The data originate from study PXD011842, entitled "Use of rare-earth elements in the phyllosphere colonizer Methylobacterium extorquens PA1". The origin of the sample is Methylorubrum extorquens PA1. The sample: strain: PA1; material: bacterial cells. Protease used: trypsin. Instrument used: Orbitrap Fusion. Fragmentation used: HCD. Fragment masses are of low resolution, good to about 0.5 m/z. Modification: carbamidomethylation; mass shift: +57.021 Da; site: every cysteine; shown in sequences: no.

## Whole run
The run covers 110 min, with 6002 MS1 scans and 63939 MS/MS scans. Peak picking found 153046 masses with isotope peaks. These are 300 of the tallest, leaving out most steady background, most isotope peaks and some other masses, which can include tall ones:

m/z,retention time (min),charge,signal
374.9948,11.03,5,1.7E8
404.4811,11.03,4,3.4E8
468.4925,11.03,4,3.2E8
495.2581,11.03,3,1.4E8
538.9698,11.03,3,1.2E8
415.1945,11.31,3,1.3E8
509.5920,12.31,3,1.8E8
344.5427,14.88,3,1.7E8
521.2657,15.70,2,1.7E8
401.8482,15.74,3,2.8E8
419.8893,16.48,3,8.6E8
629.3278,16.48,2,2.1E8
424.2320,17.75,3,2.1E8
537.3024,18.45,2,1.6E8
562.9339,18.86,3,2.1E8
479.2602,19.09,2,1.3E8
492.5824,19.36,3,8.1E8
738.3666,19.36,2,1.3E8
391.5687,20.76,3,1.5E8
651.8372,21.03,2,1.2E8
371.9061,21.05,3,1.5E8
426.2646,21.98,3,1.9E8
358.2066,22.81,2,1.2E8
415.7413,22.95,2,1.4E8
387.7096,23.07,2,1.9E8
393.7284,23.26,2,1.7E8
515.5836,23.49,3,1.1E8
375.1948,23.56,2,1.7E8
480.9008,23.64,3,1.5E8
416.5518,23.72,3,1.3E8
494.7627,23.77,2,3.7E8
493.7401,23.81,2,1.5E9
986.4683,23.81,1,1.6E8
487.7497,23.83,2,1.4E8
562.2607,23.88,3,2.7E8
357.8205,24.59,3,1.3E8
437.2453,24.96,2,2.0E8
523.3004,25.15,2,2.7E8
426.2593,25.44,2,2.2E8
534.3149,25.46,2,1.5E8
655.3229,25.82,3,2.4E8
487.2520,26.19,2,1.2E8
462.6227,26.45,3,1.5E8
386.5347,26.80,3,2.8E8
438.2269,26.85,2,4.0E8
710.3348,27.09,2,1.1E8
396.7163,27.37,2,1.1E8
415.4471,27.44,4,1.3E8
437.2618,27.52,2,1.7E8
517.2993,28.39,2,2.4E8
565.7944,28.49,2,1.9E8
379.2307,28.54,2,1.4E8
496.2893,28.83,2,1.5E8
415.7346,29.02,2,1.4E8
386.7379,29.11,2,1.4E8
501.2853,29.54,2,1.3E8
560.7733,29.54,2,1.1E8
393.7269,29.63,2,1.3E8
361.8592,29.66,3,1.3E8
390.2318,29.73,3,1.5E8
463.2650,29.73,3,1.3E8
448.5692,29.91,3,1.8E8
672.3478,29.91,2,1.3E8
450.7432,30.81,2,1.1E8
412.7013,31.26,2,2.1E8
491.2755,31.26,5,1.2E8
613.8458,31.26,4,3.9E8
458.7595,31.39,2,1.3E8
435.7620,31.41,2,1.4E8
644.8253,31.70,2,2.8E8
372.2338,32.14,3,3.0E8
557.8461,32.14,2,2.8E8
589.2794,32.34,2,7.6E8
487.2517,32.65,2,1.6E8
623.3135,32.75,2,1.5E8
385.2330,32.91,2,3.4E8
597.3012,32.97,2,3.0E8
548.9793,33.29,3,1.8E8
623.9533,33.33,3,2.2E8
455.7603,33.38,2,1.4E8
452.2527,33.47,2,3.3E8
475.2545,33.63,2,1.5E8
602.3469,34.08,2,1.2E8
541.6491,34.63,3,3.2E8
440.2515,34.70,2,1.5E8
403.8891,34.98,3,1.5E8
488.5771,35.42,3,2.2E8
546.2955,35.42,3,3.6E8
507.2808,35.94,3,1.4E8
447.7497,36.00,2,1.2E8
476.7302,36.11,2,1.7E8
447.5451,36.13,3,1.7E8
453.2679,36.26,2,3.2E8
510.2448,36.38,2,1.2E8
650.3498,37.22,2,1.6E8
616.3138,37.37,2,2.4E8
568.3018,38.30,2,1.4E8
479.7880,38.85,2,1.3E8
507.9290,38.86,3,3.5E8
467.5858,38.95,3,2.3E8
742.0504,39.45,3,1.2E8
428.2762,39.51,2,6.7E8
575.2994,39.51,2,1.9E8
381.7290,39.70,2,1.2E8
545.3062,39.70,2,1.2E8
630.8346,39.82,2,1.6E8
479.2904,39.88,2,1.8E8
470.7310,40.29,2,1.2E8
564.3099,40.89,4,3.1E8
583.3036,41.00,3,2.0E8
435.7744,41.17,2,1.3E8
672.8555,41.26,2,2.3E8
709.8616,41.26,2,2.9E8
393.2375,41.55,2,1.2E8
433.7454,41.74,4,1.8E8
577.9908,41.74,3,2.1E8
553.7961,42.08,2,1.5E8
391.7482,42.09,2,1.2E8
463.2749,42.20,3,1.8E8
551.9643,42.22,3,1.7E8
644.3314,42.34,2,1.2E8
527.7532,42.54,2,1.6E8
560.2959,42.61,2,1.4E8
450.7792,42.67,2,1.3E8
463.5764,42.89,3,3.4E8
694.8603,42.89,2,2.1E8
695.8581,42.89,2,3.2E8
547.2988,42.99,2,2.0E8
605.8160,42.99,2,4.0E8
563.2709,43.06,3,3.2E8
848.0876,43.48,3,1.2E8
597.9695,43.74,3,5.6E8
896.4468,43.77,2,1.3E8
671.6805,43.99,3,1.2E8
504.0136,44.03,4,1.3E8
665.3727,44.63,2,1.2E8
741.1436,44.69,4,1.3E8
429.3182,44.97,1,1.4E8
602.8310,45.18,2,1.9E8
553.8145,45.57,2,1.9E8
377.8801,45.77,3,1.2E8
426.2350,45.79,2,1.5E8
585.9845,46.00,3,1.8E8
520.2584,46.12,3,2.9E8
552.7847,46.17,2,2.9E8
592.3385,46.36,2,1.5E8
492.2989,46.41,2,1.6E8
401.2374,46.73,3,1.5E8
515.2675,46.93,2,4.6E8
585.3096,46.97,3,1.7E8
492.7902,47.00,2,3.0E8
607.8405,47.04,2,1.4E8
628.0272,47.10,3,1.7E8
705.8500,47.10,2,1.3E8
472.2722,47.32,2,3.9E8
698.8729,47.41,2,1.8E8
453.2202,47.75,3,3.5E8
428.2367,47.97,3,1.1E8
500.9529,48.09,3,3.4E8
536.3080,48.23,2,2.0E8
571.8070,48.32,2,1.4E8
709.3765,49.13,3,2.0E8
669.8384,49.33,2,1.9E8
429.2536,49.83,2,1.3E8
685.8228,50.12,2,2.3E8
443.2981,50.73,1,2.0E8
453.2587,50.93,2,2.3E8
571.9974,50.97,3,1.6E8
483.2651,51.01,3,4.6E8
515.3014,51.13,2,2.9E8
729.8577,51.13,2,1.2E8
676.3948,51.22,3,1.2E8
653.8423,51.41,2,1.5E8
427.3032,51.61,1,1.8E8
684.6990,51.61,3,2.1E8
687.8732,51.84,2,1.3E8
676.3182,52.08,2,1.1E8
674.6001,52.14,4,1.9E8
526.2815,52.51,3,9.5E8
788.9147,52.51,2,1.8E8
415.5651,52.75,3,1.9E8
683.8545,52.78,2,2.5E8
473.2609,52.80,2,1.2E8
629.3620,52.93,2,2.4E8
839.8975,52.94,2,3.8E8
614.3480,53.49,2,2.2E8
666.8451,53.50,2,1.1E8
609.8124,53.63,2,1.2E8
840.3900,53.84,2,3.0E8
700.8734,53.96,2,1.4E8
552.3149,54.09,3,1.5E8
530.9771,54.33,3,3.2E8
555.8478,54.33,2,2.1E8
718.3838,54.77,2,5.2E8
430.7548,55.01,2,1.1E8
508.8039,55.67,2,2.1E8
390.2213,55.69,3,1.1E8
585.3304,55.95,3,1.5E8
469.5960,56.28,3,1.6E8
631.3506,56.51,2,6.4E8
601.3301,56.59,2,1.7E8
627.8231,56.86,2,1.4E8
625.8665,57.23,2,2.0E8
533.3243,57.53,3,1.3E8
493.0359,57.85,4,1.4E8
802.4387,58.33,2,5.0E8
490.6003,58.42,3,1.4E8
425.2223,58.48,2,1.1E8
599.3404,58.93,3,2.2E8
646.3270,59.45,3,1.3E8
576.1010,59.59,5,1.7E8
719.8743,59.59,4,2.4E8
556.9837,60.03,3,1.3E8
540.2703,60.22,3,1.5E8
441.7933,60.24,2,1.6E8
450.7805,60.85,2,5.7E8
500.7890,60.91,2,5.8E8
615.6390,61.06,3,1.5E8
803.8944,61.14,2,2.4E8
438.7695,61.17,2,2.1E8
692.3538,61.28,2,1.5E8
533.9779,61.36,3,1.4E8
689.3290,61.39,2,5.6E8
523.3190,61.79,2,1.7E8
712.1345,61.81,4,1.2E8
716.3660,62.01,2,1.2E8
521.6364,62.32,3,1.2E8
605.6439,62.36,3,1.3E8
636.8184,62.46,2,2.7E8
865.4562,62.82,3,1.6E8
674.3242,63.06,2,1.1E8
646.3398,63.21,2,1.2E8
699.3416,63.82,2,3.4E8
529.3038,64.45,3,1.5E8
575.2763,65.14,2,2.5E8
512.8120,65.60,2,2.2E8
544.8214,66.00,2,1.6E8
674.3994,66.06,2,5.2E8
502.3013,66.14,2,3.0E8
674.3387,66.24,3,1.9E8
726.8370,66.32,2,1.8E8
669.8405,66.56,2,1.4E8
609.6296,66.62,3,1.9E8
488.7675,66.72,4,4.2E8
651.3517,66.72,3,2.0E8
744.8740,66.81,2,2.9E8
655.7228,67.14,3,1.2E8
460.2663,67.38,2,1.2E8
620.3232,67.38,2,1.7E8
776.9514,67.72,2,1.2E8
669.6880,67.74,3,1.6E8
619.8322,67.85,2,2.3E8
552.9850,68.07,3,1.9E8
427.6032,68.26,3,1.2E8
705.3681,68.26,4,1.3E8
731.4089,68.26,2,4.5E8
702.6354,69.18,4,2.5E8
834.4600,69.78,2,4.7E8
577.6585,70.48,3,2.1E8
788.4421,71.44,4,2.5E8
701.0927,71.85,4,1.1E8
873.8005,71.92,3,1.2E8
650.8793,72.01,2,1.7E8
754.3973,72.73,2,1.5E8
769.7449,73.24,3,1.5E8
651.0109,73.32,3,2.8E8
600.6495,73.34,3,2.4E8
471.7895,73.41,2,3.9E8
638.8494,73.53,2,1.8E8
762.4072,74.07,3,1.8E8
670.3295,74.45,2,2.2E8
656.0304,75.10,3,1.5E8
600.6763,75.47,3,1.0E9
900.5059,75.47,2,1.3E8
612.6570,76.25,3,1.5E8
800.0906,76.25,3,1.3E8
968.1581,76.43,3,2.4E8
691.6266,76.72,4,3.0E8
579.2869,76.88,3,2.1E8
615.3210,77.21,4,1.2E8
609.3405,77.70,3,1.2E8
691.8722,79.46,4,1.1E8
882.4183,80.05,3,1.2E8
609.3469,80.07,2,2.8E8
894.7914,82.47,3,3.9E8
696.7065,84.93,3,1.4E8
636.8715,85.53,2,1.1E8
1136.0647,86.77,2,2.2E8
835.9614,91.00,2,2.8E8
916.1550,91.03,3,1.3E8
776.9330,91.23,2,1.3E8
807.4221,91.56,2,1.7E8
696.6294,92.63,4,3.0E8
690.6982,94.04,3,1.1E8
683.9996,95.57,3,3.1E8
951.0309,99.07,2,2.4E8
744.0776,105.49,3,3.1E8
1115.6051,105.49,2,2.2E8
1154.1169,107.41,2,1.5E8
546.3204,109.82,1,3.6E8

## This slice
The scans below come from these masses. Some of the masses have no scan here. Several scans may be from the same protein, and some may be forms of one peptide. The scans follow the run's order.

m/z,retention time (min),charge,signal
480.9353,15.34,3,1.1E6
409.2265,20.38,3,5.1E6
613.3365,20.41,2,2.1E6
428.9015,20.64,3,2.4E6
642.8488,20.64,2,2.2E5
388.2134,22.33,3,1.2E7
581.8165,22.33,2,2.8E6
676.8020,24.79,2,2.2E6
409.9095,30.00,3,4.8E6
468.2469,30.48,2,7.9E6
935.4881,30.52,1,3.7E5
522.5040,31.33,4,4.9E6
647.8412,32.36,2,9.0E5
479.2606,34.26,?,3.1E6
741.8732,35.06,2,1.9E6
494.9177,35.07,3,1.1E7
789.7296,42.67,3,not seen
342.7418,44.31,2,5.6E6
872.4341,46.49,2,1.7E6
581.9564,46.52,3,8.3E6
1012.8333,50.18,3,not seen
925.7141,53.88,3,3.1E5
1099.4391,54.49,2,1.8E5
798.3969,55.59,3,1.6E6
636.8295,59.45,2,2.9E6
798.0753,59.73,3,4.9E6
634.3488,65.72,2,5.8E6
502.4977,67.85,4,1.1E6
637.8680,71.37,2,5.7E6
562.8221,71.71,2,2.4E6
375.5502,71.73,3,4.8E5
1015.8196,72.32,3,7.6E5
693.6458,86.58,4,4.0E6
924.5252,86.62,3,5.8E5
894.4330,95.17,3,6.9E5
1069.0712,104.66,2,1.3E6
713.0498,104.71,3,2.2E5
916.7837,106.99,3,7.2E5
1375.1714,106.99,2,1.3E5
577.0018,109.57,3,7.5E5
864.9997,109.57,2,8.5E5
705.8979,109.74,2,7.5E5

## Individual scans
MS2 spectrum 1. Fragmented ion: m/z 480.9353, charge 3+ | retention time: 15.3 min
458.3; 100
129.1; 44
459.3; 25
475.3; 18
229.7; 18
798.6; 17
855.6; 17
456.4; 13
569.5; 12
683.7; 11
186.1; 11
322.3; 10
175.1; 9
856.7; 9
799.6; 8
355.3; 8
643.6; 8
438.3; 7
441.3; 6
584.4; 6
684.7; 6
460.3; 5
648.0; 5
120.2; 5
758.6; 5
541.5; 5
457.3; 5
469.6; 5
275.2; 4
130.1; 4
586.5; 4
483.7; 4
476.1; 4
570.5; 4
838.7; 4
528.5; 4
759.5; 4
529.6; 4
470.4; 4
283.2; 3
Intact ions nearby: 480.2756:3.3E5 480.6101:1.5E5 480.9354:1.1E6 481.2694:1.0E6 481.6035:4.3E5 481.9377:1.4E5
Marked peaks: 175.1 is y1+ +R, 458.3 is y4+ +PGE, 229.7 is y4++, 586.5 is y5+ +K, 322.3 is y6++ +G, 758.6 is y7+ +D, 355.3 is b3+ +RVV, 456.4 is b4+ +T, 683.7 is b6+ +LN, 798.6 is b7+ +D, 855.6 is b8+ +G, 441.3 is y4-NH3+, 584.4 is y11-H2O++, 438.3 is b4-H2O+, 129.1 is b2++ or a1+, 569.5 is b5+ or b11++, 475.3 is prec-H2O+++, 457.3 is b4+ 13C, 459.3 is y4+ 13C, 684.7 is b6+ 13C, 799.6 is b7+ 13C, 856.7 is b8+ 13C
ID: RVVTLNDGKPGER
Match probability: 0.99
Protein: Formate dehydrogenase (fdh3B, Q84FZ7, Methylorubrum extorquens)

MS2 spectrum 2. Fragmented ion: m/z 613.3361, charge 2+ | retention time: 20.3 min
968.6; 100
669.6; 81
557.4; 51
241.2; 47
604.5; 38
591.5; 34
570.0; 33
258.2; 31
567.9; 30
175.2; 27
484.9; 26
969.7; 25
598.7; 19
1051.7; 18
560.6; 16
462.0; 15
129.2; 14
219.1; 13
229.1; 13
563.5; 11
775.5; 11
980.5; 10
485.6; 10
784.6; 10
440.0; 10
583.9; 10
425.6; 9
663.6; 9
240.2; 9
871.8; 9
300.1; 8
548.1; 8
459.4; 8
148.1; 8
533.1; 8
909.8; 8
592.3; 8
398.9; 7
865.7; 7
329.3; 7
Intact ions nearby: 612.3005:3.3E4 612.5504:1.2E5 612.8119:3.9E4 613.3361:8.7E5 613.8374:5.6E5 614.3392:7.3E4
Marked peaks: 175.2 is y1+ +R, 598.7 is y6+, 669.6 is y7+ +A, 784.6 is y8+ +D, 871.8 is y9+ +S, 968.6 is y10+ +P, 484.9 is y10++, 258.2 is b2+ +TR, 557.4 is b5+ +PSD, 398.9 is b8++ +APA, 909.8 is b9+ +I, 980.5 is b10+ +A, 1051.7 is b11+ +A, 229.1 is y2-NH3+, 240.2 is b2-H2O+, 241.2 is b2-NH3+, 300.1 is y6++ or y3-NH3+, 604.5 is prec-H2O++, 969.7 is y10+ 13C
ID: TRPSDAPAIAAR
Match probability: 0.99
Protein: Alpha/beta hydrolase (TK0001_2256, A0A2N9AND5, Methylorubrum extorquens)

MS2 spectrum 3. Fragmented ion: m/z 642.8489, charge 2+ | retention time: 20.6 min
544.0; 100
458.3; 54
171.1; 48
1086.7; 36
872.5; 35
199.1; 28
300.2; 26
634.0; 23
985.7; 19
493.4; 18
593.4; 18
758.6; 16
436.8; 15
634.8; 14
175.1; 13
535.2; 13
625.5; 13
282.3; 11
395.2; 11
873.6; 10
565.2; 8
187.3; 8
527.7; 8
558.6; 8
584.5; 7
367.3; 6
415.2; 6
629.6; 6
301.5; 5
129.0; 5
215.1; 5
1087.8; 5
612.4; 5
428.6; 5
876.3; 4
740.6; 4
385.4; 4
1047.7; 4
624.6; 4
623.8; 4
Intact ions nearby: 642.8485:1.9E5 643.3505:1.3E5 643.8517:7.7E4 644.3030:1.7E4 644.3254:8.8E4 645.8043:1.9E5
Against scan 1, the neutral mass is about 156.10 Da lighter. The peaks in common include scan 1's y1+, y4+ and y7+. Shifted by that mass: that scan's b3+ to 199.1 (b2+ here), b4+ to 300.2 (b3+ here).
Marked peaks: 175.1 is y1+ +R, 458.3 is y4+ +PGE, 758.6 is y7+ +DGK, 872.5 is y8+ +N, 436.8 is y8++, 985.7 is y9+ +L, 493.4 is y9++, 1086.7 is y10+ +T, 544.0 is y10++, 593.4 is y11++ +V, 199.1 is b2+ +VV, 300.2 is b3+ +T, 740.6 is y7-H2O+, 584.5 is y11-H2O++, 282.3 is b3-H2O+, 395.2 is b4-H2O+, 624.6 is b6-H2O+, 171.1 is a2+, 385.4 is a4+, 625.5 is b6-NH3+ or y6-H2O+, 634.0 is prec-H2O++, 634.8 is prec-NH3++, 873.6 is y8+ 13C, 1087.8 is y10+ 13C
ID: VVTLNDGKPGER
Match probability: 0.99
Protein: Formate dehydrogenase (fdh3B, Q84FZ7, Methylorubrum extorquens)

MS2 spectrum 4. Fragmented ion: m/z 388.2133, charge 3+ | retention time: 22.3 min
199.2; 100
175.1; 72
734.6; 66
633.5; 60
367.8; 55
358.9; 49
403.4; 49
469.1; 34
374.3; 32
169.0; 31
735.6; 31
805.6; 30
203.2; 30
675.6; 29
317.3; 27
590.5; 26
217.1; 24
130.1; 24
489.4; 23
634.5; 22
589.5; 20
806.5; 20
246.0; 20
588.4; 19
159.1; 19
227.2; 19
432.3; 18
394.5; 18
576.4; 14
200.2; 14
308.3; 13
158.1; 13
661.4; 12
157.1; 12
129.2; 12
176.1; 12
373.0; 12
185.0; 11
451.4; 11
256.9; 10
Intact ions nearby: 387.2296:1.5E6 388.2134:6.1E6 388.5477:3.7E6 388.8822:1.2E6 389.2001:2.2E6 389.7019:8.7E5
Marked peaks: 175.1 is y1+ +R, 374.3 is y3+ +KA, 489.4 is y4+ +D, 576.4 is y5+ +S, 633.5 is y6+ +G, 317.3 is y6++, 734.6 is y7+ +T, 367.8 is y7++, 805.6 is y8+ +A, 403.4 is y8++, 469.1 is y9++ +M, 227.2 is b2+ +LL, 308.3 is y6-H2O++, 394.5 is y8-H2O++, 256.9 is b5-H2O++, 199.2 is a2+, 634.5 is y6+ 13C, 735.6 is y7+ 13C, 806.5 is y8+ 13C
ID: LLMATGSDKAR
Match probability: 0.99
Protein: Uncharacterized protein (BK022_04110, A0A1S1P3X3, Methylorubrum extorquens)

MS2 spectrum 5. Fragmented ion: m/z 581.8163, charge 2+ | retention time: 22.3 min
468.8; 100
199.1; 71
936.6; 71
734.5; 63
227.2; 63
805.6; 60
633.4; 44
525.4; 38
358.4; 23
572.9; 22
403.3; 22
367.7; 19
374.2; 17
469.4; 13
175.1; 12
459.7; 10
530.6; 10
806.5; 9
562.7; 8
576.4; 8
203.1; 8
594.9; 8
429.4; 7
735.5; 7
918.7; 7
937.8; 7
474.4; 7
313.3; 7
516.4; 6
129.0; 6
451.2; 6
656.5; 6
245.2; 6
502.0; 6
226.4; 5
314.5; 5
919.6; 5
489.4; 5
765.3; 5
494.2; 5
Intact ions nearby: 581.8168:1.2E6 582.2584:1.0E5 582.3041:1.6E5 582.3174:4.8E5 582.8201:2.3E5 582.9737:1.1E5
The same neutral mass as scan 4, at another charge and at about the same time. The peaks in common include scan 4's y4+, y5+, y6+, y7+, y7++, y8+, y8++ and y9++.
Marked peaks: 175.1 is y1+ +R, 374.2 is y3+ +KA, 489.4 is y4+ +D, 576.4 is y5+ +S, 633.4 is y6+ +G, 734.5 is y7+ +T, 367.7 is y7++, 805.6 is y8+ +A, 403.3 is y8++, 936.6 is y9+ +M, 468.8 is y9++, 525.4 is y10++ +L, 227.2 is b2+ +LL, 358.4 is b3+ +M, 429.4 is b4+ +A, 530.6 is b5+ +T, 918.7 is y9-H2O+, 516.4 is y10-H2O++, 656.5 is b7-H2O+, 199.1 is a2+, 459.7 is y9-H2O++ or b9++, 572.9 is prec-H2O++, 735.5 is y7+ 13C, 806.5 is y8+ 13C, 937.8 is y9+ 13C
ID: LLMATGSDKAR
Match probability: 0.99
Protein: Uncharacterized protein (BK022_04110, A0A1S1P3X3, Methylorubrum extorquens)

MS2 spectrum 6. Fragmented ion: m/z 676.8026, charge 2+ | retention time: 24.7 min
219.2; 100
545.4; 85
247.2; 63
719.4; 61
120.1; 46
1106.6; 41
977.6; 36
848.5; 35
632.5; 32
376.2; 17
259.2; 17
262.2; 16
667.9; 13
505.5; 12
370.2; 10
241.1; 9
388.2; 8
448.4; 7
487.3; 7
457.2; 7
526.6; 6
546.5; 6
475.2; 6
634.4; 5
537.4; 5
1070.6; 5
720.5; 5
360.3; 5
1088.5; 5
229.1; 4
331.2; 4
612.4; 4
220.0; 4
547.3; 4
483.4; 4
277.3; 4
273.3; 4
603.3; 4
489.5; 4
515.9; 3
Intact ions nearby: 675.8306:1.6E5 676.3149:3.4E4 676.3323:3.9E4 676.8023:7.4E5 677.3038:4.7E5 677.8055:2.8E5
Marked peaks: 262.2 is y2+ +SR, 448.4 is y4+ +GE, 545.4 is y5+ +P, 632.5 is y6+ +S, 719.4 is y7+ +S, 360.3 is y7++, 848.5 is y8+ +E, 977.6 is y9+ +E, 489.5 is y9++, 1106.6 is y10+ +E, 603.3 is y11++ +V, 247.2 is b2+ +FV, 376.2 is b3+ +E, 634.4 is b5+ +EE, 1088.5 is y10-H2O+, 229.1 is b2-H2O+, 487.3 is b4-H2O+, 219.2 is a2+, 667.9 is prec-H2O++, 546.5 is y5+ 13C, 720.5 is y7+ 13C
ID: FVEEESSPGESR
Match probability: 0.99
Protein: Protein ApaG (apaG, A9VZN6, Methylorubrum extorquens)

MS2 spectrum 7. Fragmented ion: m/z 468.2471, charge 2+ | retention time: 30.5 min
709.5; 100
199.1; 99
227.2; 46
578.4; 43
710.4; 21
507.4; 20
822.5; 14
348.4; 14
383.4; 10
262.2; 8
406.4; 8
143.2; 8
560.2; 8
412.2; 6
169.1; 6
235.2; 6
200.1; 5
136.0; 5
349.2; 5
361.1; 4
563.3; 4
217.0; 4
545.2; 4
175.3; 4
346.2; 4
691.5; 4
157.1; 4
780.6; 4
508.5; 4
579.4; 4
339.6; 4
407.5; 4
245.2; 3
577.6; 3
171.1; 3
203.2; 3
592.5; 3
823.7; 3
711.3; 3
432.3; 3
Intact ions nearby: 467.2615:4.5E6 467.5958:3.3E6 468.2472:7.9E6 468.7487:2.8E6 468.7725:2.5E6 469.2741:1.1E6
Relative to scan 5, the neutral mass is about 227.14 Da lighter. The peaks in common include scan 5's b2+. Moved by the same mass: scan 5's y4+ to 262.2 (y2+ here), y6+ to 406.4 (y4+ here), y7+ to 507.4 (y5+ here), y8+ to 578.4 (y6+ here), y9+ to 709.5 (y7+ here).
Marked peaks: 262.2 is y2+ +DK, 406.4 is y4+ +GS, 507.4 is y5+ +T, 578.4 is y6+ +A, 709.5 is y7+ +M, 822.5 is y8+ +L, 227.2 is b2+ +LL, 691.5 is y7-H2O+, 199.1 is a2+, 508.5 is y5+ 13C, 579.4 is y6+ 13C, 710.4 is y7+ 13C
ID: LLMATGSDK
Match probability: 0.99
Protein: Uncharacterized protein (BK022_04110, A0A1S1P3X3, Methylorubrum extorquens)

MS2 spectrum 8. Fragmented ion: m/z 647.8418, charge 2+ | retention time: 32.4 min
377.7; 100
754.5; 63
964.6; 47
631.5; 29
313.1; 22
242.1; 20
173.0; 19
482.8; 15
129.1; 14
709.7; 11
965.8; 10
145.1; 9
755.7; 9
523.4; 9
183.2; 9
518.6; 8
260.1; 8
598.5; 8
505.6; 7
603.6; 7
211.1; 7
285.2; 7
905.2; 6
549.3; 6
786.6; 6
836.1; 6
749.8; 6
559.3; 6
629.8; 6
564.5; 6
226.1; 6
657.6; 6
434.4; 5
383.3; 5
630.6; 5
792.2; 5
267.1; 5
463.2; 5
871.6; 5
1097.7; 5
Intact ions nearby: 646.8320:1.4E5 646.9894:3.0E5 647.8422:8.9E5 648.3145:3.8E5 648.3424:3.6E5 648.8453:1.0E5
Marked peaks: 754.5 is y7+, 377.7 is y7++, 434.4 is y8++ +L, 964.6 is y9+ +P, 482.8 is y9++, 518.6 is y10++ +A, 173.0 is b2+ +TA, 260.1 is b3+ +S, 242.1 is b3-H2O+, 313.1 is b4-H2O+, 523.4 is b6-H2O+, 145.1 is a2+, 755.7 is y7+ 13C, 965.8 is y9+ 13C
ID: TASAPLPPQDAAR
Match probability: 0.99
Protein: Deoxyribose-phosphate aldolase (deoC, A0A2N9APY8, Methylorubrum extorquens)

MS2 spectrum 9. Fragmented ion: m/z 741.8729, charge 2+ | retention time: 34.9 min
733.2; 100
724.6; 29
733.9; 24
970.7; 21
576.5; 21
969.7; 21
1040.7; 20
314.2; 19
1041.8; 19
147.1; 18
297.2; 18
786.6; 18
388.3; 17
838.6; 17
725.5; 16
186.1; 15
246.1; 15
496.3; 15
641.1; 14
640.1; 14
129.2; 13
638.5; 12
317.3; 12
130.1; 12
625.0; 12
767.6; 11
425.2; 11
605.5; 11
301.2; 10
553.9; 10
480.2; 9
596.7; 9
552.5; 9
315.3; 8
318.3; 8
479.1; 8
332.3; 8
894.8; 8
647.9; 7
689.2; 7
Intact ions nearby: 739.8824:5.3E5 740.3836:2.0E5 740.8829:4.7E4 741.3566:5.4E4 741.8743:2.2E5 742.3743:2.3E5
Marked peaks: 147.1 is y1+ +K, 246.1 is y2+ +V, 317.3 is y3+ +A, 388.3 is y4+ +A, 638.5 is y6+ +HL, 767.6 is y7+ +E, 838.6 is y8+ +A, 969.7 is y9+ +M, 1040.7 is y10+ +A, 129.2 is y1-H2O+, 297.2 is b3-H2O+, 425.2 is b4-H2O+, 496.3 is b5-H2O+, 733.2 is prec-H2O++
ID: EGQQAMAEHLAAVK
Match probability: 0.99
Protein: Uncharacterized protein (BK022_20080, A0A1S1P2M0, Methylorubrum extorquens)

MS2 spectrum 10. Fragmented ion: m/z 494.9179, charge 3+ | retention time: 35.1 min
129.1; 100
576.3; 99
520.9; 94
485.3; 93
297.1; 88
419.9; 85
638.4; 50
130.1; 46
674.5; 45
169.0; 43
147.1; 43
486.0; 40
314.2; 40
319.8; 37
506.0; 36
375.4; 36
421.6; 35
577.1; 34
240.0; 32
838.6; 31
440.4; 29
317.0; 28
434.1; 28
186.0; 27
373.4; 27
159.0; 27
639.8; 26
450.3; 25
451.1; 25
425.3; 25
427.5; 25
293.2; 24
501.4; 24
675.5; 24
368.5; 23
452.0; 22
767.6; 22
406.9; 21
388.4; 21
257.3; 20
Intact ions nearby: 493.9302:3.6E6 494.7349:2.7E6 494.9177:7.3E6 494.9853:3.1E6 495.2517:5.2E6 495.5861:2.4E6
The same neutral mass as scan 9, in a different charge state and at about the same time. The peaks in common include scan 9's y1+, y3+, y4+, y6+, y7+ and y8+.
Marked peaks: 147.1 is y1+ +K, 317.0 is y3+ +AV, 388.4 is y4+ +A, 501.4 is y5+ +L, 638.4 is y6+ +H, 319.8 is y6++, 767.6 is y7+ +E, 838.6 is y8+ +A, 419.9 is y8++, 485.3 is y9++ +M, 520.9 is y10++ +A, 129.1 is y1-H2O+, 297.1 is b3-H2O+, 425.3 is b4-H2O+, 159.0 is a2+ or y3++
ID: EGQQAMAEHLAAVK
Match probability: 0.99
Protein: Uncharacterized protein (BK022_20080, A0A1S1P2M0, Methylorubrum extorquens)

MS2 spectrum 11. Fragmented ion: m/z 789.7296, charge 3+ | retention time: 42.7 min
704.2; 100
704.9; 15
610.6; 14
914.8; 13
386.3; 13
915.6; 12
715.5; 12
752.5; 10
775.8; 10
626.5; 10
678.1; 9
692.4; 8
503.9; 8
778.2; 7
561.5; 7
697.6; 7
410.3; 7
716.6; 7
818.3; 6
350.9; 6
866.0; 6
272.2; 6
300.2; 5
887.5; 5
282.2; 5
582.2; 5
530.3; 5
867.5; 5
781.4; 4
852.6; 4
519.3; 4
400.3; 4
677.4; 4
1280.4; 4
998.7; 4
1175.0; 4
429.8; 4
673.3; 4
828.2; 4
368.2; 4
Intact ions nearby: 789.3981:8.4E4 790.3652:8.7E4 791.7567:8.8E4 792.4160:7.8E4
Marked peaks: none made
ID: no confident match

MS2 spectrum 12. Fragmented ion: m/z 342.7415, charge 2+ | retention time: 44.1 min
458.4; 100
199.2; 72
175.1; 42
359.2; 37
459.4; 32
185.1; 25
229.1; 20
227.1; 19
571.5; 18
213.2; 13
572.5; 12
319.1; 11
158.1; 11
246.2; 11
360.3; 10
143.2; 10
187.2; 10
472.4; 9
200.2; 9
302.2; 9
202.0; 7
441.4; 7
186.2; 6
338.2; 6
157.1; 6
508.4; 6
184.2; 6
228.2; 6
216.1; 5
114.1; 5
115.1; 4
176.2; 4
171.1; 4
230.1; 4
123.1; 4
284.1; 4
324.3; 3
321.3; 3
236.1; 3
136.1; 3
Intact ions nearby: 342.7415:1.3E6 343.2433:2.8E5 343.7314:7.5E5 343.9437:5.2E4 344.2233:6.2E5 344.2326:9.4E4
Marked peaks: none made
ID: no peptide assigned

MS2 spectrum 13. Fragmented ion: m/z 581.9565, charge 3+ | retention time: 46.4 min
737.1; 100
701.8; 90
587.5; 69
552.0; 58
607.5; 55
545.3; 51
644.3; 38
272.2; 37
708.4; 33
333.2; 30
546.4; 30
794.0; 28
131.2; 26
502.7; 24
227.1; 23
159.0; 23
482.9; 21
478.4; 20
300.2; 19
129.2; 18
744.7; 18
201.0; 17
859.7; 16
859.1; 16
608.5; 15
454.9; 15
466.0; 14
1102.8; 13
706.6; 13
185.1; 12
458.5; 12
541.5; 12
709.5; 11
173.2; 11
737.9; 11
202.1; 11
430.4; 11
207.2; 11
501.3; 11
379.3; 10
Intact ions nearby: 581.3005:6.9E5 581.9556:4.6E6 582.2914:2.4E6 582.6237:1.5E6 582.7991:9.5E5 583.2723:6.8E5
Marked peaks: 333.2 is y3+ +TGR, 545.3 is y5+ +PD, 859.7 is y8+ +DAK, 466.0 is y9++ +A, 1102.8 is y11+ +GD, 552.0 is y11++, 587.5 is y12++ +A, 644.3 is y13++ +L, 701.8 is y14++ +D, 737.1 is y15++ +A, 159.0 is b2+ +SA, 272.2 is b3+ +L, 458.5 is b5+ +AD, 706.6 is b15++, 131.2 is a2+
ID: SALADLAGDADAKPDTGR
Match probability: 0.99
Protein: Alpha/beta hydrolase (TK0001_2256, A0A2N9AND5, Methylorubrum extorquens)

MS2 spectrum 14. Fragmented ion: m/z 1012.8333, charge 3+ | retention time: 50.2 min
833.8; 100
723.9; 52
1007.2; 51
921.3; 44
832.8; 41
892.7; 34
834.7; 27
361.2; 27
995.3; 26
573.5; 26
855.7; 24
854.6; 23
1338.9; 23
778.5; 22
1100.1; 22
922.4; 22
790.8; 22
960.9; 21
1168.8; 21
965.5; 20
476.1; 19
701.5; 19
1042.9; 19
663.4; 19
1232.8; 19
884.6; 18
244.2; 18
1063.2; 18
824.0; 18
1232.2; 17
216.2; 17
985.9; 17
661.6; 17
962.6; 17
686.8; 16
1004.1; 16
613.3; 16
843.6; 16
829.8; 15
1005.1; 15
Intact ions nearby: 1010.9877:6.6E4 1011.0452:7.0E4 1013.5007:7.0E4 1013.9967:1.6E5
Marked peaks: none made
ID: no peptide assigned

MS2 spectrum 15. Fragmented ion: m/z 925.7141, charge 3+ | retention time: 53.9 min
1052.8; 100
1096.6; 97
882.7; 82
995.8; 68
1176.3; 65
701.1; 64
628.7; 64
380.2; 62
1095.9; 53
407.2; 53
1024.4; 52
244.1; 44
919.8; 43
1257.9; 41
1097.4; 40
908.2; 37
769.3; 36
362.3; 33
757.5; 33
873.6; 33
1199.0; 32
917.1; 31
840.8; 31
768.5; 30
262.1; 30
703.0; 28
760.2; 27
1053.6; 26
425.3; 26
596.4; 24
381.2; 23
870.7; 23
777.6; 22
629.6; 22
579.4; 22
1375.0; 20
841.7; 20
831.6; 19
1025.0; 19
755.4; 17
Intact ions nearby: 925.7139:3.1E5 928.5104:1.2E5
Marked peaks: 596.4 is y5+, 703.0 is y12++, 882.7 is y15++ +PDF, 995.8 is y17++ +PE, 1024.4 is y18++ +G, 1052.8 is y19++ +G, 1095.9 is y20++ +S, 1176.3 is y21++ +C, 1257.9 is y22++ +Y, 262.1 is b2+ +CT, 425.3 is b3+ +Y, 244.1 is b2-H2O+, 919.8 is prec-H2O+++
ID: CTYCSGGPEPDFSTAEYEKYGSNR
Match probability: 0.90
Protein: Formate dehydrogenase (fdh3B, Q84FZ7, Methylorubrum extorquens)

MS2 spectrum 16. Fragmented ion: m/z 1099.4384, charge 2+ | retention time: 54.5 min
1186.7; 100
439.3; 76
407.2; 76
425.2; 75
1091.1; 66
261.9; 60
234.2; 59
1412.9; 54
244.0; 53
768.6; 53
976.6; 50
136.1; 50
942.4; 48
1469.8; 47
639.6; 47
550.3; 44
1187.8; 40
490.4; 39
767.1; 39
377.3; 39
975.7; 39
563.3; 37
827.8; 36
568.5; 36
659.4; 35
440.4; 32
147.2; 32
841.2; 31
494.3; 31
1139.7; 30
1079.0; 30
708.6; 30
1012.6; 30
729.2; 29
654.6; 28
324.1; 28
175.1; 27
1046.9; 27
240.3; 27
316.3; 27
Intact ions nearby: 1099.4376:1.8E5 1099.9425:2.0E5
Marked peaks: 147.2 is y1+ +K, 439.3 is y3+ +YE, 568.5 is y4+ +E, 639.6 is y5+ +A, 827.8 is y7+ +ST, 1186.7 is y10+ +PDF, 1412.9 is y12+ +PE, 1469.8 is y13+ +G, 425.2 is b3+ +CTY, 729.2 is b6+ +CSG, 1012.6 is b9+ +GPE, 407.2 is b3-H2O+, 654.6 is b5-H2O+, 234.2 is a2+, 136.1 is imm(Y), 1187.8 is y10+ 13C
ID: CTYCSGGPEPDFSTAEYEK
Match probability: 0.99
Protein: Formate dehydrogenase (fdh3B, Q84FZ7, Methylorubrum extorquens)

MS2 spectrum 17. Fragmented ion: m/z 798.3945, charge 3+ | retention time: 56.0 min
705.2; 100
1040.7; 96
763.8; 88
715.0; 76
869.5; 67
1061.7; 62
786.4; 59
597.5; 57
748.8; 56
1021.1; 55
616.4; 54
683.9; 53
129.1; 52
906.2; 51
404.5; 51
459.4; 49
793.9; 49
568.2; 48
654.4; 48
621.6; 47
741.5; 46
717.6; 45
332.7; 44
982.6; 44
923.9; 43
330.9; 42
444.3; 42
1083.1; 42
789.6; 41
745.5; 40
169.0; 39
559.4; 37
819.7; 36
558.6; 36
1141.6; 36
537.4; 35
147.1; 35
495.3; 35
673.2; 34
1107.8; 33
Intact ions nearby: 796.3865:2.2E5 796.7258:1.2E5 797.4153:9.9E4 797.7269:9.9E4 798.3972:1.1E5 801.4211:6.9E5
Marked peaks: none made
ID: unknown

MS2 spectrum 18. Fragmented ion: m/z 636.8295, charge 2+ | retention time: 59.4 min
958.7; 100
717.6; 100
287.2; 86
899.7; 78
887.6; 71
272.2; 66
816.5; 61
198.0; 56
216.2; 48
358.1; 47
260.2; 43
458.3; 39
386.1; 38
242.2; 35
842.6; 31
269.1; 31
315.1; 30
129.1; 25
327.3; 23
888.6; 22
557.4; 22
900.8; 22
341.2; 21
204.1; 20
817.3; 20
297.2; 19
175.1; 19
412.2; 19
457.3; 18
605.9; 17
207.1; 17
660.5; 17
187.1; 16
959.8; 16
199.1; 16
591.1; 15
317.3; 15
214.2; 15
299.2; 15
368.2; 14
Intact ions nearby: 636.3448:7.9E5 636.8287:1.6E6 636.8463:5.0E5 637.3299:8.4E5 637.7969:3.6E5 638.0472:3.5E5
Marked peaks: 175.1 is y1+ +R, 272.2 is y2+ +P, 458.3 is y3+ +W, 557.4 is y4+ +V, 717.6 is y5+ +C, 816.5 is y6+ +V, 887.6 is y7+ +A, 958.7 is y8+ +A, 216.2 is b3+ +ASG, 315.1 is b4+ +V, 386.1 is b5+ +A, 457.3 is b6+ +A, 198.0 is b3-H2O+, 297.2 is b4-H2O+, 368.2 is b5-H2O+, 287.2 is a4+, 888.6 is y7+ 13C, 959.8 is y8+ 13C
ID: ASGVAAVCVWPR
Match probability: 0.99
Protein: Deoxyribose-phosphate aldolase (deoC, A0A2N9APY8, Methylorubrum extorquens)

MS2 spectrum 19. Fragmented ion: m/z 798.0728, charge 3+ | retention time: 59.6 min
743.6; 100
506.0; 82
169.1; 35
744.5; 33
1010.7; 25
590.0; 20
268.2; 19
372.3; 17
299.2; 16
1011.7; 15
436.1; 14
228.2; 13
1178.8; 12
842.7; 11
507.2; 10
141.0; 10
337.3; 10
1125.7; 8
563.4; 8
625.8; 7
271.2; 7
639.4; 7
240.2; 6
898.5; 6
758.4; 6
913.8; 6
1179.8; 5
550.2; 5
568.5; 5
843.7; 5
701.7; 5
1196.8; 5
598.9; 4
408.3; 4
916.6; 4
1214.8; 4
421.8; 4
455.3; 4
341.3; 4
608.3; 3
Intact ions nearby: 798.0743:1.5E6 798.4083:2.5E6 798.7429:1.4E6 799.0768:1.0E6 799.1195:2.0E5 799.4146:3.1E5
Marked peaks: none made
ID: no reliable match

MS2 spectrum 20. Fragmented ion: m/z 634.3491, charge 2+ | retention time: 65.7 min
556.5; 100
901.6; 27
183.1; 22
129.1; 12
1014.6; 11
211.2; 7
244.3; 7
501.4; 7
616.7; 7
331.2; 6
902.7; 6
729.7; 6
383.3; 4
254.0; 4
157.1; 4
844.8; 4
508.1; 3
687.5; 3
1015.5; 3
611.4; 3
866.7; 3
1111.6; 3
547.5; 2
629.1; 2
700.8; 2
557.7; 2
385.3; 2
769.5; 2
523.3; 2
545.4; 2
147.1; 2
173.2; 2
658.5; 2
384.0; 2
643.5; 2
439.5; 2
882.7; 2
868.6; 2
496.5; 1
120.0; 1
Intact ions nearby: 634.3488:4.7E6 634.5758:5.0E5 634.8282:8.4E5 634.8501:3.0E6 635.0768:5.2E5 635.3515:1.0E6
Marked peaks: 147.1 is y1+ +K, 244.3 is y2+ +P, 331.2 is y3+ +S, 501.4 is y5+ +GI, 729.7 is y7+ +LD, 901.6 is y9+ +GD, 1014.6 is y10+ +L, 508.1 is y10++, 1111.6 is y11+ +P, 556.5 is y11++, 157.1 is b2+ +GV, 547.5 is y11-H2O++, 129.1 is a2+ or y1-H2O+, 902.7 is y9+ 13C, 1015.5 is y10+ 13C
ID: GVPLGDLDGISPK
Match probability: 0.99
Protein: Alpha/beta hydrolase (TK0001_2256, A0A2N9AND5, Methylorubrum extorquens)

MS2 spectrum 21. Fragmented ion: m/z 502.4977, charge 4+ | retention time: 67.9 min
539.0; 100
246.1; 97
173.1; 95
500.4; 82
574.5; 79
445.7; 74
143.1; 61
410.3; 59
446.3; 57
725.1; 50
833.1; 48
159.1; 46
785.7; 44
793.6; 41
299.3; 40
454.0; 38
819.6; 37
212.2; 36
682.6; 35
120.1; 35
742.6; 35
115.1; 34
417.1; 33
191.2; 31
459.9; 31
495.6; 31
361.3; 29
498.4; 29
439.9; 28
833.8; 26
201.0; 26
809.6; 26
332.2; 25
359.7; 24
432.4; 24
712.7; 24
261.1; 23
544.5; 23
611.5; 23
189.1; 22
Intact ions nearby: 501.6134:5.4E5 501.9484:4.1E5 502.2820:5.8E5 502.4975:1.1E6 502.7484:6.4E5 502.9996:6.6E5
Marked peaks: 246.1 is y2+ +AR, 361.3 is y3+ +D, 611.5 is y5+ +LH, 682.6 is y6+ +A, 819.6 is y7+ +H, 495.6 is y9++ +AV, 539.0 is y10++ +S, 359.7 is y10+++, 574.5 is y11++ +A, 445.7 is y12+++ +W, 725.1 is y13++ +D, 833.1 is y15++ +SE, 143.1 is b2+ +AA, 115.1 is a2+, 159.1 is imm(W)
ID: AASLSEDWASAVHALHDAR
Match probability: 0.99
Protein: Aspartate aminotransferase family protein (KEC54_07270, A0AAX3WM74, Methylorubrum extorquens)

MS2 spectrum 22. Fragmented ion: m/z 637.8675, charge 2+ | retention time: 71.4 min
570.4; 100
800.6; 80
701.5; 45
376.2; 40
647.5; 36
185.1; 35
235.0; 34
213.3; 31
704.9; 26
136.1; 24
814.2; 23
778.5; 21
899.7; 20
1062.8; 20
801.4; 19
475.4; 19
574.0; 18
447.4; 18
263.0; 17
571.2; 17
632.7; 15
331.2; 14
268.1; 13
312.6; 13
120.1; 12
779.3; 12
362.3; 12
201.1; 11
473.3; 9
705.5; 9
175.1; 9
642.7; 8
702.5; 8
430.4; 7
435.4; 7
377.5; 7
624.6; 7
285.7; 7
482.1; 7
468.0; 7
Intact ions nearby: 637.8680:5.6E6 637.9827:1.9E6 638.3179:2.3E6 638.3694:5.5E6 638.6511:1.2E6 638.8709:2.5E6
Marked peaks: 175.1 is y1+ +R, 473.3 is y5+, 570.4 is y6+ +P, 285.7 is y6++, 701.5 is y7+ +M, 800.6 is y8+ +V, 899.7 is y9+ +V, 1062.8 is y10+ +Y, 213.3 is b2+ +LV, 376.2 is b3+ +Y, 475.4 is b4+ +V, 705.5 is b6+ +VM, 185.1 is a2+, 447.4 is a4+, 136.1 is imm(Y), 702.5 is y7+ 13C, 801.4 is y8+ 13C
ID: LVYVVMPGGIAR
Match probability: 0.99
Protein: Alpha/beta hydrolase (TK0001_2256, A0A2N9AND5, Methylorubrum extorquens)

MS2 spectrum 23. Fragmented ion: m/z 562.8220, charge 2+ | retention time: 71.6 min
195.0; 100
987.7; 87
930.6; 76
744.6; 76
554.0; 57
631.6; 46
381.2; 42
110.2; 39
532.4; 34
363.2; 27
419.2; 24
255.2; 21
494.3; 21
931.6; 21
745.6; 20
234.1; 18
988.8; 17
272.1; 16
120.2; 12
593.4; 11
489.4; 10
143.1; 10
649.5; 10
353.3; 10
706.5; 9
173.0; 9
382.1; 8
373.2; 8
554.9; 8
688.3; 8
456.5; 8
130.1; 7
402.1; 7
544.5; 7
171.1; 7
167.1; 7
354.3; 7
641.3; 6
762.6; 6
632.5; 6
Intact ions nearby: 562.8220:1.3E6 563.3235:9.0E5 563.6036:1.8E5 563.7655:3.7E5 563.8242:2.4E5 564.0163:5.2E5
Marked peaks: 272.1 is y2+ +PR, 419.2 is y3+ +F, 532.4 is y4+ +L, 631.6 is y5+ +V, 744.6 is y6+ +L, 930.6 is y7+ +W, 987.7 is y8+ +G, 195.0 is b2+ +HG, 381.2 is b3+ +W, 494.3 is b4+ +L, 593.4 is b5+ +V, 706.5 is b6+ +L, 255.2 is y2-NH3+, 402.1 is y3-NH3+, 363.2 is b3-H2O+, 688.3 is b6-H2O+, 167.1 is a2+, 353.3 is a3+, 554.0 is prec-H2O++, 120.2 is imm(F), 382.1 is b3+ 13C, 632.5 is y5+ 13C, 745.6 is y6+ 13C, 931.6 is y7+ 13C, 988.8 is y8+ 13C
ID: HGWLVLFPR
Match probability: 0.99
Protein: Alpha/beta hydrolase (TK0001_2256, A0A2N9AND5, Methylorubrum extorquens)

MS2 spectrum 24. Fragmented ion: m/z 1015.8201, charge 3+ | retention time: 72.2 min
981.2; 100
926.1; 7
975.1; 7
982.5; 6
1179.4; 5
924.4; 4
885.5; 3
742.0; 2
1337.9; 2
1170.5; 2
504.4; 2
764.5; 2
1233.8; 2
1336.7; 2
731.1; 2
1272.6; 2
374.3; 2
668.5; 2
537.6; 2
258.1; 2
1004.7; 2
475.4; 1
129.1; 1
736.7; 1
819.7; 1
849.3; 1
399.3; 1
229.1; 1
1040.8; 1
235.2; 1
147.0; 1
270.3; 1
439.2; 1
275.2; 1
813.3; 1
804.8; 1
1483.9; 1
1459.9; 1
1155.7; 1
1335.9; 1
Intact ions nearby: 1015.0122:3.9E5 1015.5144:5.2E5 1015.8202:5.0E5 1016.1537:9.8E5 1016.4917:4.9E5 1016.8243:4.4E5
Marked peaks: none made
ID: unknown

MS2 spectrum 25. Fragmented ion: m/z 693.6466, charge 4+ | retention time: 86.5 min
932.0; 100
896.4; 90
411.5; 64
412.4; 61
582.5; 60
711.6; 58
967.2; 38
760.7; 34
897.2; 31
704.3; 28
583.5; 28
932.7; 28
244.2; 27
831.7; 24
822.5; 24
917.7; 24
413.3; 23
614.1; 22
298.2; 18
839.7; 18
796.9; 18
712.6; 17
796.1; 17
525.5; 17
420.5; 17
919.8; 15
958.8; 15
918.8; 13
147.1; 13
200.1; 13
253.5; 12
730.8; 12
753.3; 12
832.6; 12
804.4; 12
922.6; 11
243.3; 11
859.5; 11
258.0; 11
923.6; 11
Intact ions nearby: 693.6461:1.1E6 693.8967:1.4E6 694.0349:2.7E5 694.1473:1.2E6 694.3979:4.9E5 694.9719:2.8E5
Marked peaks: 147.1 is y1+ +K, 244.2 is y2+ +P, 525.5 is y5+ +LPA, 582.5 is y6+ +G, 711.6 is y7+ +E, 839.7 is y8+ +Q, 420.5 is y8++, 298.2 is b3+ +LAL, 411.5 is b4+ +I, 917.7 is b10+, 704.3 is b15++, 760.7 is b16++ +L, 796.1 is b17++ +A, 831.7 is b18++ +A, 896.4 is b19++ +E, 932.0 is b20++ +A, 967.2 is b21++ +A, 922.6 is b20-H2O++, 822.5 is y8-NH3+ or b18-H2O++, 583.5 is y6+ 13C, 712.6 is y7+ 13C, 918.8 is b10+ 13C
ID: LALIGHLAGAPLAAHLAAEAAQEGLPAPK
Match probability: 0.99
Protein: Alpha/beta hydrolase (TK0001_2256, A0A2N9AND5, Methylorubrum extorquens)

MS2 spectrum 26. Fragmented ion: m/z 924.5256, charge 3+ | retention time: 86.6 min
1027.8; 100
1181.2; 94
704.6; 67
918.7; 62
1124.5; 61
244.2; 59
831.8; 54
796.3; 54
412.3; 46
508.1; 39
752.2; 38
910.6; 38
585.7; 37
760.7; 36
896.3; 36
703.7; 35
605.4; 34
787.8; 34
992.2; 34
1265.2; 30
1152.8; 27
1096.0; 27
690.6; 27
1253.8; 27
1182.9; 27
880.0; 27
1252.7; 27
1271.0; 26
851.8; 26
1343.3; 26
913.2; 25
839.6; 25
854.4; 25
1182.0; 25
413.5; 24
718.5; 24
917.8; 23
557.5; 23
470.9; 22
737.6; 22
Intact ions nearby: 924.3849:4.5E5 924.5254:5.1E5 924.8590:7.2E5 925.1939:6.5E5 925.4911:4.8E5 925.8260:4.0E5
The same neutral mass as scan 25, at another charge and at about the same time. Recurring here: that scan's b16++, b17++, b18++, b19++, y2+ and y8+.
Marked peaks: 244.2 is y2+ +PK, 412.3 is y4+ +PA, 839.6 is y8+, 910.6 is y9+ +A, 1252.7 is y13+, 752.2 is y15++ +HL, 992.2 is y21++, 1027.8 is y22++ +A, 1152.8 is y24++ +HL, 605.4 is b6+, 718.5 is b7+ +L, 508.1 is b11++, 703.7 is b15++, 760.7 is b16++ +L, 796.3 is b17++ +A, 831.8 is b18++ +A, 896.3 is b19++ +E, 1096.0 is b23++, 1124.5 is b24++ +G, 1265.2 is b27++ +LPA, 690.6 is a7+, 918.7 is prec-H2O+++
ID: LALIGHLAGAPLAAHLAAEAAQEGLPAPK
Match probability: 0.99
Protein: Alpha/beta hydrolase (TK0001_2256, A0A2N9AND5, Methylorubrum extorquens)

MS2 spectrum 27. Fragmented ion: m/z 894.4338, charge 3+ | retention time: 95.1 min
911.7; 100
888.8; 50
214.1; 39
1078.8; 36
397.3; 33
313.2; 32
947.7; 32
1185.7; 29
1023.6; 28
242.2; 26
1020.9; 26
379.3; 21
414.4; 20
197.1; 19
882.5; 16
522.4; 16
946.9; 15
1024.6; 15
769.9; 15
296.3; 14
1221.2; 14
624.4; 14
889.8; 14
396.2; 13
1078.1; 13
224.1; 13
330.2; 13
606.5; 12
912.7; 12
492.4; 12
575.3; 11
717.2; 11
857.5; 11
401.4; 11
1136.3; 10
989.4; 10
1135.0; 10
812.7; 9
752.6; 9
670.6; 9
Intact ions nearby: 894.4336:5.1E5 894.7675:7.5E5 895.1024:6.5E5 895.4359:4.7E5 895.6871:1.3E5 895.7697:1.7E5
Marked peaks: 522.4 is y4+, 1023.6 is y9+, 812.7 is y14++, 911.7 is y16++ +PT, 946.9 is y17++ +A, 1020.9 is y18++ +F, 1078.1 is y19++ +D, 1135.0 is y20++ +L, 242.2 is b2+ +QL, 313.2 is b3+ +A, 414.4 is b4+ +T, 224.1 is b2-H2O+, 296.3 is b3-NH3+, 396.2 is b4-H2O+, 397.3 is b4-NH3+, 624.4 is b6-H2O+, 752.6 is b14-H2O++, 214.1 is a2+, 888.8 is prec-H2O+++, 1024.6 is y9+ 13C
ID: QLATLDFAPTFQMGHPAAFDFAER
Match probability: 0.90
Protein: Aspartate aminotransferase family protein (KEC54_07270, A0AAX3WM74, Methylorubrum extorquens)

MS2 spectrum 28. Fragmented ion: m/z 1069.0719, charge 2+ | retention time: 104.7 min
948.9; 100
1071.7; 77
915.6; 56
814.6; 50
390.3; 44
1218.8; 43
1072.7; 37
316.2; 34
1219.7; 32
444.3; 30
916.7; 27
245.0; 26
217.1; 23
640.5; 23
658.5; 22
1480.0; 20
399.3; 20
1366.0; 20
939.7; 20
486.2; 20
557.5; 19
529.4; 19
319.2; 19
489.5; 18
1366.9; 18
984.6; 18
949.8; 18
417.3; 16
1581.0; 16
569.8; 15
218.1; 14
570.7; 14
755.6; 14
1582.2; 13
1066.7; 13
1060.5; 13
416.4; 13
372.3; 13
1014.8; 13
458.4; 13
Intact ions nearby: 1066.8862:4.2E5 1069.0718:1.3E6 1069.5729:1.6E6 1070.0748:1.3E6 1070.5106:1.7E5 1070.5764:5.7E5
Marked peaks: 319.2 is y3+ +TAK, 390.3 is y4+ +A, 489.5 is y5+ +V, 814.6 is y8+ +PDL, 915.6 is y9+ +T, 1014.8 is y10+ +V, 1071.7 is y11+ +G, 1218.8 is y12+ +F, 1366.0 is y13+ +F, 1480.0 is y14+ +N, 1581.0 is y15+ +T, 948.9 is y18++ +PFA, 557.5 is b6+, 658.5 is b7+ +T, 1066.7 is b10+ +NFF, 372.3 is y4-H2O+, 939.7 is y18-H2O++, 640.5 is b7-H2O+, 755.6 is b8-NH3+, 458.4 is a5+, 529.4 is a6+, 1060.5 is prec-H2O++, 916.7 is y9+ 13C, 1072.7 is y11+ 13C, 1219.7 is y12+ 13C, 1366.9 is y13+ 13C, 1582.2 is y15+ 13C
ID: LGAPFATNFFGVTPDLVATAK
Match probability: 0.99
Protein: Aspartate aminotransferase family protein (KEC54_07270, A0AAX3WM74, Methylorubrum extorquens)

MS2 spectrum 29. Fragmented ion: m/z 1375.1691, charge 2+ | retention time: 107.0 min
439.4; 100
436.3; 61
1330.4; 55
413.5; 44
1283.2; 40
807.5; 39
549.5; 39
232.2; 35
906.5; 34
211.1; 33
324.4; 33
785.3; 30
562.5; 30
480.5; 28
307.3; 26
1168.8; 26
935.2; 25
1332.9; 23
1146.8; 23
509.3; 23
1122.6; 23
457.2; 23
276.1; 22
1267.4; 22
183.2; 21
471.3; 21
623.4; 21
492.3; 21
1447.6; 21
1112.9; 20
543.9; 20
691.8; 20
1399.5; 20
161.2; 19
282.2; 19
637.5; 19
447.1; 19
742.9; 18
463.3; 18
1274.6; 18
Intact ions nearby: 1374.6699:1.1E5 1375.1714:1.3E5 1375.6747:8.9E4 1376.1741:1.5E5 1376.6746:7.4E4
Marked peaks: 276.1 is y2+ +EK, 436.3 is y3+ +C, 549.5 is y4+ +L, 807.5 is y6+ +EE, 906.5 is y7+ +V, 282.2 is b3+ +ALP, 623.4 is b6+ +LLD, 1168.8 is y21-H2O++, 1330.4 is y24-H2O++, 480.5 is a5+
ID: ALPLLDLTDLSDACTTAAVEELCEK via the M+1 peak
Match probability: 0.90
Protein: a variant or close relative of Deoxyribose-phosphate aldolase (deoC, A0A2N9APY8, Methylorubrum extorquens)

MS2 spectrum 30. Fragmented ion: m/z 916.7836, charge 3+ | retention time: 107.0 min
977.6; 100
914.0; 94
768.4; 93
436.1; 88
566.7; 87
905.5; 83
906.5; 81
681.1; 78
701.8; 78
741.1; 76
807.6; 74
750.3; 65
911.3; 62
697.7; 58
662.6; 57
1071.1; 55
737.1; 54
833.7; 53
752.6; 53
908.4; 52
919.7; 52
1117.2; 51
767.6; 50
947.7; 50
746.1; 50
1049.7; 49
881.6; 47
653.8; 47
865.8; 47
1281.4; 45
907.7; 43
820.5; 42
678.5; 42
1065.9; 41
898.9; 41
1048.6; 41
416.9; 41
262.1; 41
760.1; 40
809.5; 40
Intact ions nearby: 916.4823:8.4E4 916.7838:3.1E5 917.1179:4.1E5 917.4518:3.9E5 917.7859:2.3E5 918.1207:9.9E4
Marked peaks: 436.1 is y3+ +CEK, 678.5 is y5+ +EL, 807.6 is y6+ +E, 977.6 is y8+ +AV, 1048.6 is y9+ +A, 898.9 is y16++, 750.3 is b14++, 741.1 is b14-H2O++ or y13++
ID: ALPLLDLTDLSDACTTAAVEELCEK
Match probability: 0.90
Protein: a variant or close relative of Deoxyribose-phosphate aldolase (deoC, A0A2N9APY8, Methylorubrum extorquens)

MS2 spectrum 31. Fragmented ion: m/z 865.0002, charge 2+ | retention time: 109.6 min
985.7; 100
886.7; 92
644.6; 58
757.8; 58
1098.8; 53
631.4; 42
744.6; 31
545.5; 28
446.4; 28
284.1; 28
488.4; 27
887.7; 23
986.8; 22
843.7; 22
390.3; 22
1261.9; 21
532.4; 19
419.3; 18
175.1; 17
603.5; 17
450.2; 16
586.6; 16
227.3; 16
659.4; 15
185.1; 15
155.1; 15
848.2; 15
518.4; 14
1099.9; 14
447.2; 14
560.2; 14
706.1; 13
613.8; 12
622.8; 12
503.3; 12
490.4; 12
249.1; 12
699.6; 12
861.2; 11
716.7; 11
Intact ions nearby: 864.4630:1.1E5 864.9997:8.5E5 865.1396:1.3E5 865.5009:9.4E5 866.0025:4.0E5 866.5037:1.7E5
Marked peaks: 175.1 is y1+ +R, 446.4 is y4+ +TAV, 545.5 is y5+ +V, 644.6 is y6+ +V, 757.8 is y7+ +I, 886.7 is y8+ +E, 985.7 is y9+ +V, 1098.8 is y10+ +L, 1261.9 is y11+ +Y, 631.4 is b6+, 843.7 is b8+ +LV, 450.2 is b5-H2O+, 603.5 is a6+, 744.6 is b7+ or y13++, 887.7 is y8+ 13C, 986.8 is y9+ 13C, 1099.9 is y10+ 13C
ID: LAGPEYLVEIVVTAVR
Match probability: 0.99
Protein: Uncharacterized protein (BK022_04110, A0A1S1P3X3, Methylorubrum extorquens)

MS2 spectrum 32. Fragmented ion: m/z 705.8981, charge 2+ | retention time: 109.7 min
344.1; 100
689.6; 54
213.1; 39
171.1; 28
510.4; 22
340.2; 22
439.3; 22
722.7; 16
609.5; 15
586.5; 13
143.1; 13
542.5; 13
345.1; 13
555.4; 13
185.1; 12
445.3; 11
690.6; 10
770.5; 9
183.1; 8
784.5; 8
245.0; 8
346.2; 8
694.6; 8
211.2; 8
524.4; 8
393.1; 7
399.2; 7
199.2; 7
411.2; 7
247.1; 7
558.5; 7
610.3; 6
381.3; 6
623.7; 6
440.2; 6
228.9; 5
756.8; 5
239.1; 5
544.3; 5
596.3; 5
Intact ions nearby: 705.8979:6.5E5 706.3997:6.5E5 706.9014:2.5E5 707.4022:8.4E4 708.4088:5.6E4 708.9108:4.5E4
Marked peaks: 247.1 is y2+ +DL, 344.1 is y3+ +P, 445.3 is y4+ +T, 542.5 is y5+ +P, 689.6 is y6+ +F, 171.1 is b2+ +AV, 381.3 is b4+ +LP, 623.7 is b6+ +IE, 722.7 is b7+ +V, 524.4 is y5-H2O+, 770.5 is y7-H2O+, 143.1 is a2+, 694.6 is a7+, 690.6 is y6+ 13C
ID: AVLPIEVFPTPDL
Match probability: 0.99
Protein: Uncharacterized protein (KEC54_02605, A0AAX3WG69, Methylorubrum extorquens)

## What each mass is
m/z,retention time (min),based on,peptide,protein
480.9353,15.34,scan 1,RVVTLNDGKPGER,fdh3B
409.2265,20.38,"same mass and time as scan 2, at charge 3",TRPSDAPAIAAR,Alpha/beta hydrolase (A0A2N9AND5)
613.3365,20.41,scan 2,TRPSDAPAIAAR,Alpha/beta hydrolase (A0A2N9AND5)
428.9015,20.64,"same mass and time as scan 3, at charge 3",VVTLNDGKPGER,fdh3B
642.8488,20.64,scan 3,VVTLNDGKPGER,fdh3B
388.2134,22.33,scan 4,LLMATGSDKAR,Uncharacterized protein (A0A1S1P3X3)
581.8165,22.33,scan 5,LLMATGSDKAR,Uncharacterized protein (A0A1S1P3X3)
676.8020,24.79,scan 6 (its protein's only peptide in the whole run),FVEEESSPGESR,apaG (rests on one peptide)
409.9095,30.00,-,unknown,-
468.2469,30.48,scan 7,LLMATGSDK,Uncharacterized protein (A0A1S1P3X3)
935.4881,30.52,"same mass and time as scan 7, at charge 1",LLMATGSDK,Uncharacterized protein (A0A1S1P3X3)
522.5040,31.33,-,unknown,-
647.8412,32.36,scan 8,TASAPLPPQDAAR,deoC
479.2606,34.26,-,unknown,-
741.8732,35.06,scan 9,EGQQAMAEHLAAVK,Uncharacterized protein (A0A1S1P2M0)
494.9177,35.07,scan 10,EGQQAMAEHLAAVK,Uncharacterized protein (A0A1S1P2M0)
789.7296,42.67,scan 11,unknown,-
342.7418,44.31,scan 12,unknown,-
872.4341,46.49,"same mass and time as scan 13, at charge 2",SALADLAGDADAKPDTGR,Alpha/beta hydrolase (A0A2N9AND5)
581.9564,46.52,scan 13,SALADLAGDADAKPDTGR,Alpha/beta hydrolase (A0A2N9AND5)
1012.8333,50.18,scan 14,unknown,-
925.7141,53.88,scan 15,CTYCSGGPEPDFSTAEYEKYGSNR,fdh3B
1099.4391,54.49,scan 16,CTYCSGGPEPDFSTAEYEK,fdh3B
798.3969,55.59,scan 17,unknown,-
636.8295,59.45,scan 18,ASGVAAVCVWPR,deoC
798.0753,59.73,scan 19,unknown,-
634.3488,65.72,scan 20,GVPLGDLDGISPK,Alpha/beta hydrolase (A0A2N9AND5)
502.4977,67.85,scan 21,AASLSEDWASAVHALHDAR,Aspartate aminotransferase family protein (A0AAX3WM74)
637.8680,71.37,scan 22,LVYVVMPGGIAR,Alpha/beta hydrolase (A0A2N9AND5)
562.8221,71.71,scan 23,HGWLVLFPR,Alpha/beta hydrolase (A0A2N9AND5)
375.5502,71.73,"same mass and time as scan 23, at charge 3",HGWLVLFPR,Alpha/beta hydrolase (A0A2N9AND5)
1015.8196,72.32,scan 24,unknown,-
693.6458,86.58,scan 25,LALIGHLAGAPLAAHLAAEAAQEGLPAPK,Alpha/beta hydrolase (A0A2N9AND5)
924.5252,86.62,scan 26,LALIGHLAGAPLAAHLAAEAAQEGLPAPK,Alpha/beta hydrolase (A0A2N9AND5)
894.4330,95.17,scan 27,QLATLDFAPTFQMGHPAAFDFAER,Aspartate aminotransferase family protein (A0AAX3WM74)
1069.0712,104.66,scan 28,LGAPFATNFFGVTPDLVATAK,Aspartate aminotransferase family protein (A0AAX3WM74)
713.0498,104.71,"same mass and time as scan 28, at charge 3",LGAPFATNFFGVTPDLVATAK,Aspartate aminotransferase family protein (A0AAX3WM74)
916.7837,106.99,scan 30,ALPLLDLTDLSDACTTAAVEELCEK,a variant or close relative of deoC
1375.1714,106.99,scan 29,ALPLLDLTDLSDACTTAAVEELCEK via the M+1 peak,a variant or close relative of deoC
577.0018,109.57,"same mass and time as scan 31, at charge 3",LAGPEYLVEIVVTAVR,Uncharacterized protein (A0A1S1P3X3)
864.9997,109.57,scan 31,LAGPEYLVEIVVTAVR,Uncharacterized protein (A0A1S1P3X3)
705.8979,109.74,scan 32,AVLPIEVFPTPDL,Uncharacterized protein (A0AAX3WG69)

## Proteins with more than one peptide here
- Scans 1, 3, 15 and 16: 4 peptides of Formate dehydrogenase (fdh3B, Q84FZ7, Methylorubrum extorquens). These scans cover residues 37-49 and 119-142 of its 198 residues.
- Scans 2, 13, 20, 22, 23, 25 and 26: 6 peptides of Alpha/beta hydrolase (TK0001_2256, A0A2N9AND5, Methylorubrum extorquens). These scans cover residues 103-111, 118-129, 133-191 and 197-209 of its 380 residues.
- Scans 4, 5, 7 and 31: 3 peptides of Uncharacterized protein (BK022_04110, A0A1S1P3X3, Methylorubrum extorquens). These scans cover residues 51-61 and 101-116 of its 119 residues.
- Scans 8, 18, 29 and 30: 3 peptides of Deoxyribose-phosphate aldolase (deoC, A0A2N9APY8, Methylorubrum extorquens) or of its close relatives.
- Scans 21, 27 and 28: 3 peptides of Aspartate aminotransferase family protein (KEC54_07270, A0AAX3WM74, Methylorubrum extorquens). These scans cover residues 74-97, 267-287 and 351-369 of its 445 residues.